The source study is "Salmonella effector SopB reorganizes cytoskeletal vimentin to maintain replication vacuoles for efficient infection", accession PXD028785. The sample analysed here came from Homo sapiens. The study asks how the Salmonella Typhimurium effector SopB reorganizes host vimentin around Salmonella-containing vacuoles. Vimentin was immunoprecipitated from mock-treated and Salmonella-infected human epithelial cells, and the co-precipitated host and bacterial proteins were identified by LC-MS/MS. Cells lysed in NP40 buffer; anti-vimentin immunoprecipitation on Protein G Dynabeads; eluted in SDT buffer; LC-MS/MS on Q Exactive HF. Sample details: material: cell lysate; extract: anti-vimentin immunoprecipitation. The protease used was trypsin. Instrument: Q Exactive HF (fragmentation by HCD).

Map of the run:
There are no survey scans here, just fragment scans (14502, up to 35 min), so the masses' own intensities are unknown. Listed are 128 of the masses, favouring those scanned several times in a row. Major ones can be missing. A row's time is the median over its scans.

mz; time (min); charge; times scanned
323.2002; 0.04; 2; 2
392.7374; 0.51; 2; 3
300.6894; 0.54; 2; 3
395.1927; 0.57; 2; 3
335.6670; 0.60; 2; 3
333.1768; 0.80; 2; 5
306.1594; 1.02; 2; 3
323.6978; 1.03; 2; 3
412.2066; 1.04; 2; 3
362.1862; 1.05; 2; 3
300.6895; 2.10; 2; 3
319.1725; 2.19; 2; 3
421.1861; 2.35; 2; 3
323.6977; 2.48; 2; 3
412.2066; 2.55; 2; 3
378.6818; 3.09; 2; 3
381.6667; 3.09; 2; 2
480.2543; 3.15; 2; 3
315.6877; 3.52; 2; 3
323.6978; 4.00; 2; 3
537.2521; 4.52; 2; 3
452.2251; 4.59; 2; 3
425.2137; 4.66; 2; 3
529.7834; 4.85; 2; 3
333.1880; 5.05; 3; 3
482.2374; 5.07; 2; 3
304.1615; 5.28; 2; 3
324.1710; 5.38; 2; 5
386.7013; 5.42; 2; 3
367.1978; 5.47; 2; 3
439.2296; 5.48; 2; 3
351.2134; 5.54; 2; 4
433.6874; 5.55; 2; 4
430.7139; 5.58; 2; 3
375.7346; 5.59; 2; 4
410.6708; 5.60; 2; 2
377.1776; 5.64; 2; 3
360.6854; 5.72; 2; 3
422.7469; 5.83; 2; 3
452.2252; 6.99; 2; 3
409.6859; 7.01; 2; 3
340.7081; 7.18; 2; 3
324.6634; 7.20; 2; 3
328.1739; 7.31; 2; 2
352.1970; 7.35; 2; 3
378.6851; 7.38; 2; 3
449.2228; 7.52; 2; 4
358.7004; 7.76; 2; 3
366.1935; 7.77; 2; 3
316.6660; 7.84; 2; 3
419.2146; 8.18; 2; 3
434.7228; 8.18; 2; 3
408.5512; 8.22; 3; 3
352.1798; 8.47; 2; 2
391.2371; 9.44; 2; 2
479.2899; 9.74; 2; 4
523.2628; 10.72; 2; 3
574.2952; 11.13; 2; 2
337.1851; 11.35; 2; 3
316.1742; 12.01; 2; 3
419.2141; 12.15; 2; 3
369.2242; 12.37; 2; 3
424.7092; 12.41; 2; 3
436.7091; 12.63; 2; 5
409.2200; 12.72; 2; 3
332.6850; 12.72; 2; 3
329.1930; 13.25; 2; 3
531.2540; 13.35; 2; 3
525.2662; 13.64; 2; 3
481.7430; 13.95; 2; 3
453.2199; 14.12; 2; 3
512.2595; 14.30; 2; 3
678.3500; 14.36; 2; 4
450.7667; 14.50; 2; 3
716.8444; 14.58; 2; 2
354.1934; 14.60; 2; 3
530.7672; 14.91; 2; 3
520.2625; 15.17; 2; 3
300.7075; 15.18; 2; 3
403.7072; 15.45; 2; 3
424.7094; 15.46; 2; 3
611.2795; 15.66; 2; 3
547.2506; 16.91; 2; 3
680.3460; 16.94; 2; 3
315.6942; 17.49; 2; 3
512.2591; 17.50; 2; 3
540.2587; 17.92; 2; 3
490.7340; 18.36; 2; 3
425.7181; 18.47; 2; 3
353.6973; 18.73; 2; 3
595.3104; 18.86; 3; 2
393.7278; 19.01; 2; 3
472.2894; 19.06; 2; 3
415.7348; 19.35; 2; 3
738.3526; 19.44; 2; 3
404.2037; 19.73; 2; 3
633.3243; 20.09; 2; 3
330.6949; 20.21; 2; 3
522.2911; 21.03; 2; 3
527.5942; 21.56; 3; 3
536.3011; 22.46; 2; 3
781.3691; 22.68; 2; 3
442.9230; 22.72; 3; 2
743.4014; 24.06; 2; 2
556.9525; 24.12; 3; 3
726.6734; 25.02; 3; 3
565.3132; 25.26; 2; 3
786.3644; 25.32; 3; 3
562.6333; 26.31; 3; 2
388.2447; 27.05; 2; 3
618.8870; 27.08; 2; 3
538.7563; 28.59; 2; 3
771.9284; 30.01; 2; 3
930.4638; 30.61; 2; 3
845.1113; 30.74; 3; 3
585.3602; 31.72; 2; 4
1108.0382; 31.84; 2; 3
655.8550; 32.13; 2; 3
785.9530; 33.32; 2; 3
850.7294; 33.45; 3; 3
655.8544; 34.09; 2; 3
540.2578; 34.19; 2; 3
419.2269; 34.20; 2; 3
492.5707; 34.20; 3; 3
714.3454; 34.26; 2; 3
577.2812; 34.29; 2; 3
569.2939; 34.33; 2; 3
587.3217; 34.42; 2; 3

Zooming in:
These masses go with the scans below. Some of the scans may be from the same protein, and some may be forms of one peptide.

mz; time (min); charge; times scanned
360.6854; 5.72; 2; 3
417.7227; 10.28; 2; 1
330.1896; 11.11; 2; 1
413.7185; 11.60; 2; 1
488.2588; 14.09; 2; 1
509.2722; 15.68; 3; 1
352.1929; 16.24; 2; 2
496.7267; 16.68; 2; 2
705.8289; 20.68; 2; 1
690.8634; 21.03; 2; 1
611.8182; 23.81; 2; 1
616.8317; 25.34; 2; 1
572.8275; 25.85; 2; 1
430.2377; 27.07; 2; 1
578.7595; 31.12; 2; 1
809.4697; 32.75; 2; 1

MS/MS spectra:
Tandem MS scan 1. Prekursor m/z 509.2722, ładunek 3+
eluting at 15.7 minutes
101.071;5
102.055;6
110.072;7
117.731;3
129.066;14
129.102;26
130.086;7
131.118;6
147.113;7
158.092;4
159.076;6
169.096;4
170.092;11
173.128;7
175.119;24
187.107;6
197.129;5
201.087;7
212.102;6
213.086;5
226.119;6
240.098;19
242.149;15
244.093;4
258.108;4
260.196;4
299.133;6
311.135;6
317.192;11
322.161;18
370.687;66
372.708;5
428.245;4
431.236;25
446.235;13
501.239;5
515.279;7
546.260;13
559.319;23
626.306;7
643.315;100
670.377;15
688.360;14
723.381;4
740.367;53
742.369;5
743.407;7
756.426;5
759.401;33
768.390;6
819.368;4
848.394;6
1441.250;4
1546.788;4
Peaks accounted for: 147.113 is y1, 258.108 is b2, 643.315 is b6, 740.367 is b7, 129.102 is y1-H2O, 130.086 is y1-NH3, 240.098 is b2-H2O, 311.135 is b3-H2O, 101.071 is a1, 102.055 is imm. E
Proposed sequence: QEAVQSPVFPPAQK (confidence 85%)
Protein: B-cell linker protein (BLNK, Q8WV28)

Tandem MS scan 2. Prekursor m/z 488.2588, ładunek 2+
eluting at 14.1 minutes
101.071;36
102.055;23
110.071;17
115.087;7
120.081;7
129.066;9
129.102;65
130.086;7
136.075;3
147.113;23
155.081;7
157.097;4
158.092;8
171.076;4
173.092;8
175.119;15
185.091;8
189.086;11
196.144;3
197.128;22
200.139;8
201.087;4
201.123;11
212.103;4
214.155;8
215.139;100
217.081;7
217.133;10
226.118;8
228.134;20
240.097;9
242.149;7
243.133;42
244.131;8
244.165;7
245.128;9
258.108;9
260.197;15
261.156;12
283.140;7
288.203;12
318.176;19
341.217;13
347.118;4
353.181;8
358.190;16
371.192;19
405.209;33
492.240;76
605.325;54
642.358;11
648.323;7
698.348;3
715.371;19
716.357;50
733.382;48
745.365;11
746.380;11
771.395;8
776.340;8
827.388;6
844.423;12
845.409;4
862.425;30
Peaks accounted for: 147.113 is y1, 261.156 is y2, 318.176 is y3, 405.209 is y4, 492.240 is y5, 605.325 is y6, 733.382 is y7, 862.425 is y8, 243.133 is b2, 371.192 is b3, 129.102 is y1-H2O, 130.086 is y1-NH3, 244.131 is y2-NH3, 716.357 is y7-NH3, 358.190 is y7-H2O++, 353.181 is b3-H2O, 215.139 is a2, 201.123 is internal-LS, 214.155 is internal-QL-CO, 240.097 is internal-EQ-H2O, 242.149 is internal-QL, 258.108 is internal-EQ, 101.071 is imm. Q, 102.055 is imm. E
Proposed sequence: LEQLSSGNK (confidence 99%)
Protein: CCAAT/enhancer-binding protein zeta (CEBPZ, Q03701)

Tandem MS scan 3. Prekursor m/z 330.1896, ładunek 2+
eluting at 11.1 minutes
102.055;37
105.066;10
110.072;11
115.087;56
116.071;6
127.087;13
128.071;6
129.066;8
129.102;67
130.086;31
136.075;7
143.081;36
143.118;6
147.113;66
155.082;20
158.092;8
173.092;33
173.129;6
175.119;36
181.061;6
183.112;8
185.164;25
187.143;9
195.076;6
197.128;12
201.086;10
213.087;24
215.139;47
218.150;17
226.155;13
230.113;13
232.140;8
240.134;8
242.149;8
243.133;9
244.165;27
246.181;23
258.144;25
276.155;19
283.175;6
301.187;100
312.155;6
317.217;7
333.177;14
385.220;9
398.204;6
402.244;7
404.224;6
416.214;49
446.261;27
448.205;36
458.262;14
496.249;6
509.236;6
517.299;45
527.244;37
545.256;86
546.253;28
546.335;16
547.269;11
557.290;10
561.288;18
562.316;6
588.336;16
Peaks accounted for: 147.113 is y1, 276.155 is y2, 446.261 is y4, 517.299 is y5, 588.336 is y6, 143.081 is b2, 129.102 is y1-H2O, 130.086 is y1-NH3, 258.144 is y2-H2O, 115.087 is a2, 242.149 is internal-AGI, 102.055 is imm. E
Proposed sequence: AAAGIEK (confidence 95%)
Protein: Large ribosomal subunit protein uL11m (MRPL11, Q9Y3B7)

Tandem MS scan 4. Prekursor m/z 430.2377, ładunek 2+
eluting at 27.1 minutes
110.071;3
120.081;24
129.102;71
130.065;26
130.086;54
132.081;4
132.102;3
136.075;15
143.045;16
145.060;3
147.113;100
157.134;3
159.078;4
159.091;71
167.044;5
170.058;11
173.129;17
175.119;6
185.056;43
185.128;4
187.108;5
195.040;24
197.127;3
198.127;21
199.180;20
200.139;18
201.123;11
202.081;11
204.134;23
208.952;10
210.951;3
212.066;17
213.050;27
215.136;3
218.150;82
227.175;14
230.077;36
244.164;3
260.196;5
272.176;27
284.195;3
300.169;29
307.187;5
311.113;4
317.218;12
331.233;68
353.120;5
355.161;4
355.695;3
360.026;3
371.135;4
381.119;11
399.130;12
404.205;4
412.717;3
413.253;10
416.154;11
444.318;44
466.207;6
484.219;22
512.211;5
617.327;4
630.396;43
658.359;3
Peaks accounted for: 147.113 is y1, 218.150 is y2, 331.233 is y3, 444.318 is y4, 630.396 is y5, 230.077 is b2, 416.154 is b3, 129.102 is y1-H2O, 130.086 is y1-NH3, 200.139 is y2-H2O, 201.123 is y2-NH3, 307.187 is y5-NH3++, 212.066 is b2-H2O, 213.050 is b2-NH3, 399.130 is b3-NH3, 512.211 is b4-NH3, 202.081 is a2, 157.134 is internal-LA-CO, 185.128 is internal-LA, 199.180 is internal-LL-CO, 227.175 is internal-LL, 272.176 is internal-WL-CO, 300.169 is internal-WL, 413.253 is internal-WLL, 159.091 is imm. W
Proposed sequence: DNWLLAK (confidence 99%)
Protein: THO complex subunit 2 (THOC2, Q8NI27)

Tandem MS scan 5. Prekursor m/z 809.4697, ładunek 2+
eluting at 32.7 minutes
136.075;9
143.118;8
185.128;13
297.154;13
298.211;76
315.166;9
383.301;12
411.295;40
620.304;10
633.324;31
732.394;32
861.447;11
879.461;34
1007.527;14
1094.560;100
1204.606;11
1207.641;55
Peaks accounted for: 633.324 is y6, 732.394 is y7, 879.461 is y8, 1007.527 is y9, 1094.560 is y10, 1207.641 is y11, 185.128 is b2, 298.211 is b3, 411.295 is b4, 861.447 is y8-H2O, 383.301 is a4, 297.154 is internal-QSV-H2O, 315.166 is internal-QSV
Proposed sequence: LALLLSQFVGSQSVR (confidence 99%)
Protein: Nuclear pore complex protein Nup98-Nup96 (NUP98, P52948)

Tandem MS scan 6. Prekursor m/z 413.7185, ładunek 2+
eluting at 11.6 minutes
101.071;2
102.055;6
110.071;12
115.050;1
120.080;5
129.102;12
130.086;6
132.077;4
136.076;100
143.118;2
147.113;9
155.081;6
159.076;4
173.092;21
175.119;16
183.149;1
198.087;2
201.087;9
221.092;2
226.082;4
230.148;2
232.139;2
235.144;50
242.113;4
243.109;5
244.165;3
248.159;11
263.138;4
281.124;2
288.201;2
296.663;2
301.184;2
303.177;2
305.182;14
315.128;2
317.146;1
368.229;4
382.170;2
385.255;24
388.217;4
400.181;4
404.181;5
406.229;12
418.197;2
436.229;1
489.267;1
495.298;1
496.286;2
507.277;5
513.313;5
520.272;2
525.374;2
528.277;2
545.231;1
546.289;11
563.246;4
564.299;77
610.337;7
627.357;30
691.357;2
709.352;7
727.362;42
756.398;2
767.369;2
Peaks accounted for: 147.113 is y1, 248.159 is y2, 305.182 is y3, 406.229 is y4, 507.277 is y5, 564.299 is y6, 727.362 is y7, 263.138 is b2, 129.102 is y1-H2O, 130.086 is y1-NH3, 230.148 is y2-H2O, 388.217 is y4-H2O, 489.267 is y5-H2O, 546.289 is y6-H2O, 709.352 is y7-H2O, 235.144 is a2, 159.076 is internal-GT, 221.092 is internal-YG, 317.146 is internal-GTTG, 136.076 is imm. Y
Proposed sequence: VYGTTGTK (confidence 99%)
Protein: Pre-mRNA 3'-end-processing factor FIP1 (FIP1L1, Q6UN15)

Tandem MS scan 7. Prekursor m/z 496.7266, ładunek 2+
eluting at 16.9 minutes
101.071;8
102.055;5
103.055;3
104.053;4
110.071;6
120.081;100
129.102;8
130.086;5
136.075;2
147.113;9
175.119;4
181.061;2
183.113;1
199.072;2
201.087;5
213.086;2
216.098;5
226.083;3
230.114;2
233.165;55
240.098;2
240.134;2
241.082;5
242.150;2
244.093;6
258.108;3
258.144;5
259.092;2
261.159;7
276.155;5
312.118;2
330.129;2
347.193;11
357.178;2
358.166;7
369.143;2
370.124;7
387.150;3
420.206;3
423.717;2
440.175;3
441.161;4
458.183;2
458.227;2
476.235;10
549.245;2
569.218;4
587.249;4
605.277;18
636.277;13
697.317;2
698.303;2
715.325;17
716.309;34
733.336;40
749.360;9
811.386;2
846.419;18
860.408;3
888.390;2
Peaks accounted for: 175.119 is y1, 420.206 is y3, 549.245 is y4, 636.277 is y5, 749.360 is y6, 244.093 is b2, 357.178 is b3, 226.083 is b2-H2O, 216.098 is a2, 102.055 is imm. E, 104.053 is imm. M
Proposed sequence: NEISEMNR (confidence 90%)
Protein: Keratin, type II cytoskeletal 7 (KRT7, P08729) (or a close relative)

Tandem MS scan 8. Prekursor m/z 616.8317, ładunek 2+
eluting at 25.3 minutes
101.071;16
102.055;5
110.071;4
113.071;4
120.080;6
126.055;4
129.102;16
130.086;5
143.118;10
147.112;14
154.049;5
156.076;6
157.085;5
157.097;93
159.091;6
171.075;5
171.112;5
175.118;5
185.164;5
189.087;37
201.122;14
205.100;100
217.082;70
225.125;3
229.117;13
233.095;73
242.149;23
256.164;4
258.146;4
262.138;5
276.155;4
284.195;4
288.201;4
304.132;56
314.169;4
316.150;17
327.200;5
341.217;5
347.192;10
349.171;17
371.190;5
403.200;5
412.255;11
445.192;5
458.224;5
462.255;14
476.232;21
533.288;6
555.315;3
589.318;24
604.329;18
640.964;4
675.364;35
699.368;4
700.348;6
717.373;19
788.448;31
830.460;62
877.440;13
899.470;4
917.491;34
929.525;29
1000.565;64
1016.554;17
Peaks accounted for: 147.112 is y1, 276.155 is y2, 347.192 is y3, 476.232 is y4, 589.318 is y5, 717.373 is y6, 830.460 is y7, 929.525 is y8, 1000.565 is y9, 233.095 is b2, 304.132 is b3, 403.200 is b4, 129.102 is y1-H2O, 130.086 is y1-NH3, 258.146 is y2-H2O, 458.224 is y4-H2O, 699.368 is y6-H2O, 700.348 is y6-NH3, 205.100 is a2, 143.118 is internal-AV-CO, 171.112 is internal-AV, 242.149 is internal-LQ, 284.195 is internal-AVL, 314.169 is internal-IEA, 341.217 is internal-VLQ, 371.190 is internal-QIE, 412.255 is internal-AVLQ, 101.071 is imm. Q, 102.055 is imm. E
Proposed sequence: TMAVLQIEAEK (confidence 99%)
Protein: NADH dehydrogenase [ubiquinone] 1 beta subcomplex subunit 5, mitochondrial (NDUFB5, O43674)

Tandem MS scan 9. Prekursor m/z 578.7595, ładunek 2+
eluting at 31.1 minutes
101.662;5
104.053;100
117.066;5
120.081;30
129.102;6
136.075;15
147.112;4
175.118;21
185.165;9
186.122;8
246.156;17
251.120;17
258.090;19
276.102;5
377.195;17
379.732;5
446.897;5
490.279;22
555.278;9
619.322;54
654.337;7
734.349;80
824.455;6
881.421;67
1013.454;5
Peaks accounted for: 175.118 is y1, 246.156 is y2, 377.195 is y3, 490.279 is y4, 619.322 is y5, 734.349 is y6, 881.421 is y7, 276.102 is b3, 258.090 is b3-H2O, 117.066 is a2, 104.053 is imm. M, 120.081 is imm. F
Proposed sequence: GSMFDELMAR (confidence 99%)
Protein: Nesprin-2 (SYNE2, Q8WXH0)

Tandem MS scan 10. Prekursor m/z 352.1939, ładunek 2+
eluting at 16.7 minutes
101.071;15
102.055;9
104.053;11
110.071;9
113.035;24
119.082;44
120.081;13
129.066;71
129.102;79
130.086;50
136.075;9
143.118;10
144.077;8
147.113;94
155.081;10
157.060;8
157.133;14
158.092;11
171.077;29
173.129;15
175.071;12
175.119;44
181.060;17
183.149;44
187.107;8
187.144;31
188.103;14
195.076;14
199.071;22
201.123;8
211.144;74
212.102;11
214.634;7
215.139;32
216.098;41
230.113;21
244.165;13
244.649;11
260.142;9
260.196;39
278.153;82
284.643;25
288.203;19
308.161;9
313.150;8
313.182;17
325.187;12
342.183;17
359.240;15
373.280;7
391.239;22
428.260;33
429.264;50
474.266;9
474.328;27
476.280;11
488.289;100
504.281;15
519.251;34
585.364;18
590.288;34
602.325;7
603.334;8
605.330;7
Peaks accounted for: 147.113 is y1, 260.196 is y2, 391.239 is y3, 488.289 is y4, 244.649 is y4++, 216.098 is b3, 313.150 is b4, 129.102 is y1-H2O, 130.086 is y1-NH3, 188.103 is a3, 342.183 is internal-PMI, 104.053 is imm. M
Proposed sequence: SGAPMIK (confidence 75%)
Protein: Telomere-associated protein RIF1 (RIF1, Q5UIP0), if the peptide is right

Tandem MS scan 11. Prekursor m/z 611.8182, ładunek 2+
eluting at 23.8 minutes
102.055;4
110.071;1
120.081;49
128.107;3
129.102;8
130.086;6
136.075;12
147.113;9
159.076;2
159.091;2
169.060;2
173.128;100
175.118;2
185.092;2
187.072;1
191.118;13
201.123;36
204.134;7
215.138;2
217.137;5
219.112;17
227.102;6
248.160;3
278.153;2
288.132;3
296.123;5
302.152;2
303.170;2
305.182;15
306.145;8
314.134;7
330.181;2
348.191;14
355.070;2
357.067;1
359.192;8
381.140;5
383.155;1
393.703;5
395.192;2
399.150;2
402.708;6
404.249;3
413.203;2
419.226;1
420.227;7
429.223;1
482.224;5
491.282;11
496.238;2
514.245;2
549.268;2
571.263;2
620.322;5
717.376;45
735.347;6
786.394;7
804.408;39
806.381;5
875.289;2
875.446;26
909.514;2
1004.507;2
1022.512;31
Peaks accounted for: 147.113 is y1, 204.134 is y2, 305.182 is y3, 404.249 is y4, 491.282 is y5, 620.322 is y6, 717.376 is y7, 359.192 is y7++, 804.408 is y8, 402.708 is y8++, 875.446 is y9, 1022.512 is y10, 201.123 is b2, 348.191 is b3, 419.226 is b4, 129.102 is y1-H2O, 130.086 is y1-NH3, 302.152 is y6-NH3++, 786.394 is y8-H2O, 393.703 is y8-H2O++, 429.223 is y9-H2O++, 1004.507 is y10-H2O, 330.181 is b3-H2O, 173.128 is a2, 159.076 is internal-AS, 185.092 is internal-SP, 191.118 is internal-FA-CO, 219.112 is internal-FA, 227.102 is internal-PE, 288.132 is internal-FAS-H2O, 296.123 is internal-SPE-H2O, 306.145 is internal-FAS, 314.134 is internal-SPE, 413.203 is internal-PESV, 102.055 is imm. E, 120.081 is imm. F
Proposed sequence: SIFASPESVTGK (confidence 99%)
Protein: Survival of motor neuron-related-splicing factor 30 (SMNDC1, O75940)

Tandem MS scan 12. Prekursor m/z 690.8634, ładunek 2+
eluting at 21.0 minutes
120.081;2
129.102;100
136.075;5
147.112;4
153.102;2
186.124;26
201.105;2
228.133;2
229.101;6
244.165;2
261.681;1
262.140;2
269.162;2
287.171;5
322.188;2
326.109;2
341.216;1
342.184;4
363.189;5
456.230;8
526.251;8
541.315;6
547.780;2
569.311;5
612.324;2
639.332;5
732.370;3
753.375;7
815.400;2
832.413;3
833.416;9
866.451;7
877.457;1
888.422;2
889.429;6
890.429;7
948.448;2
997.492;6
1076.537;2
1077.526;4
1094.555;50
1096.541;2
Peaks accounted for: 147.112 is y1, 262.140 is y2, 363.189 is y3, 526.251 is y4, 639.332 is y5, 753.375 is y6, 866.451 is y7, 997.492 is y8, 1094.555 is y9, 547.780 is y9++, 287.171 is b3, 129.102 is y1-H2O, 1076.537 is y9-H2O, 1077.526 is y9-NH3, 269.162 is b3-H2O, 341.216 is internal-INL, 342.184 is internal-PMI, 456.230 is internal-PMIN, 569.311 is internal-PMINL, 732.370 is internal-PMINLY, 136.075 is imm. Y
Proposed sequence: TGKPMINLYTDK (confidence 99%)
Protein: TATA-binding protein-associated factor 2N (TAF15, Q92804)

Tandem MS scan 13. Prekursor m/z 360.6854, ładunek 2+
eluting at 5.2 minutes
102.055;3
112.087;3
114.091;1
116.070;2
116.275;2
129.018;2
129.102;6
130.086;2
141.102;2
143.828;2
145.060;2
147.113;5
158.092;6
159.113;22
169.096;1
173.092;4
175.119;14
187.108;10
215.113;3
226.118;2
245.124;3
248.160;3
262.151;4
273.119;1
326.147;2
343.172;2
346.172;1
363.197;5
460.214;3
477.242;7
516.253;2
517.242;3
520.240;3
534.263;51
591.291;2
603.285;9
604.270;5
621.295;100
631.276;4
Peaks accounted for: 175.119 is y1, 262.151 is y2, 363.197 is y3, 477.242 is y4, 534.263 is y5, 621.295 is y6, 187.108 is b2, 158.092 is y1-NH3, 245.124 is y2-NH3, 346.172 is y3-NH3, 460.214 is y4-NH3, 516.253 is y5-H2O, 517.242 is y5-NH3, 603.285 is y6-H2O, 604.270 is y6-NH3, 169.096 is b2-H2O, 226.118 is b3-H2O, 159.113 is a2, 145.060 is internal-SG, 273.119 is internal-GNT, 112.087 is imm. R-NH3
Proposed sequence: VSGNTSR (confidence 99%)
Protein: Heterogeneous nuclear ribonucleoproteins C1/C2 (HNRNPC, P07910)

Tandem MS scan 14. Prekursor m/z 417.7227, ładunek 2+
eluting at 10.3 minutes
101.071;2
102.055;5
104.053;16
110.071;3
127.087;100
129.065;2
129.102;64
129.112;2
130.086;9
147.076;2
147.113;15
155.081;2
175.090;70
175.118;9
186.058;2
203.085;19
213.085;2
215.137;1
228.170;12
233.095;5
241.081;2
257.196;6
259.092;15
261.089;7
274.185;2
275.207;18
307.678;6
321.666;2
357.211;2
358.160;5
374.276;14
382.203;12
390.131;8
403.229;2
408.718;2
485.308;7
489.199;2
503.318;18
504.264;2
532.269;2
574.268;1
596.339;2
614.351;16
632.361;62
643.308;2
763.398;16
Peaks accounted for: 147.113 is y1, 374.276 is y3, 503.318 is y4, 632.361 is y5, 763.398 is y6, 382.203 is y6++, 203.085 is b2, 129.102 is y1-H2O, 130.086 is y1-NH3, 228.170 is y2-H2O, 485.308 is y4-H2O, 614.351 is y5-H2O, 307.678 is y5-H2O++, 175.090 is a2, 408.718 is precursor-H2O++, 233.095 is internal-ME-CO, 241.081 is internal-EE-H2O, 259.092 is internal-EE, 261.089 is internal-ME, 357.211 is internal-EKV, 390.131 is internal-MEE, 102.055 is imm. E, 104.053 is imm. M
Proposed sequence: AMEEKVK (confidence 90%) / AMEEVKK (confidence 5%)
Protein: Protein LEKR1 (LEKR1, Q6ZMV7)

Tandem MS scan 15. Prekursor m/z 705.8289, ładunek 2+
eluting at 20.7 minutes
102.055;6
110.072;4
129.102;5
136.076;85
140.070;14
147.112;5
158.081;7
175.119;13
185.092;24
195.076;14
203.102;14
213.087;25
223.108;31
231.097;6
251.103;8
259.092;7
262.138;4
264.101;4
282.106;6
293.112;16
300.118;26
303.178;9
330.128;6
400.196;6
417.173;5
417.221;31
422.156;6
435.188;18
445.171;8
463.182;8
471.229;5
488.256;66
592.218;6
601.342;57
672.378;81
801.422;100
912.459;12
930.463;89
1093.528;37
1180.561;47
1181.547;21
Peaks accounted for: 175.119 is y1, 303.178 is y2, 417.221 is y3, 488.256 is y4, 601.342 is y5, 672.378 is y6, 801.422 is y7, 930.463 is y8, 1093.528 is y9, 1180.561 is y10, 231.097 is b2, 400.196 is y3-NH3, 471.229 is y4-NH3, 912.459 is y8-H2O, 213.087 is b2-H2O, 300.118 is b3-H2O, 463.182 is b4-H2O, 102.055 is a1, 203.102 is a2, 223.108 is internal-SY-CO, 251.103 is internal-SY, 259.092 is internal-EE, 293.112 is internal-YE, 330.128 is internal-EEA, 422.156 is internal-YEE, 136.076 is imm. Y
Proposed sequence: ETSYEEALANQR (confidence 99%)
Protein: Ribosome-binding protein 1 (RRBP1, Q9P2E9)

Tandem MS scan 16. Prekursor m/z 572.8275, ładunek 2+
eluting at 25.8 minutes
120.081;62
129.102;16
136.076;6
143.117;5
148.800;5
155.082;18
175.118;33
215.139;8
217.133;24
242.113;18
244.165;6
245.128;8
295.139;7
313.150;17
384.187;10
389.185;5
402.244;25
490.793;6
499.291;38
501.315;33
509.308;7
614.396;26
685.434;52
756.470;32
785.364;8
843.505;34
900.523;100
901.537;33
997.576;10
Peaks accounted for: 175.118 is y1, 402.244 is y4, 501.315 is y5, 614.396 is y6, 685.434 is y7, 756.470 is y8, 843.505 is y9, 900.523 is y10, 997.576 is y11, 499.291 is y11++, 245.128 is b2, 389.185 is b4, 217.133 is a2, 155.082 is internal-PG, 242.113 is internal-PGS, 313.150 is internal-PGSA, 384.187 is internal-PGSAA, 120.081 is imm. F
Proposed sequence: FPGSAALVGAVR (confidence 99%)
Protein: Death-inducer obliterator 1 (DIDO1, Q9BTC0)

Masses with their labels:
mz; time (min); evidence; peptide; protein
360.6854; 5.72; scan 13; VSGNTSR; HNRNPC
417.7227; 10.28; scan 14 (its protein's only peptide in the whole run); AMEEKVK; LEKR1 (rests on one peptide)
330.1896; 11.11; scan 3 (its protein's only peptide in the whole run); AAAGIEK; MRPL11 (rests on one peptide)
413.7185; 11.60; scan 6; VYGTTGTK; FIP1L1
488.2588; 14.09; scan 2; LEQLSSGNK; CEBPZ
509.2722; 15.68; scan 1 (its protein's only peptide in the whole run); QEAVQSPVFPPAQK; BLNK (rests on one peptide)
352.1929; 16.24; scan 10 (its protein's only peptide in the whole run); SGAPMIK (uncertain); RIF1, if the peptide is right (rests on one peptide)
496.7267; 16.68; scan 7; NEISEMNR; KRT7 (or a close relative)
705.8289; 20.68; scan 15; ETSYEEALANQR; RRBP1
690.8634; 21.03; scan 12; TGKPMINLYTDK; TAF15
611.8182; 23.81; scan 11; SIFASPESVTGK; SMNDC1
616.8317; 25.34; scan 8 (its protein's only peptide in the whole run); TMAVLQIEAEK; NDUFB5 (rests on one peptide)
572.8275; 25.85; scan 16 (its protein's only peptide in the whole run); FPGSAALVGAVR; DIDO1 (rests on one peptide)
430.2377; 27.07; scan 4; DNWLLAK; THOC2
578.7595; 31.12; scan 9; GSMFDELMAR; SYNE2
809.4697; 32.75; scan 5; LALLLSQFVGSQSVR; NUP98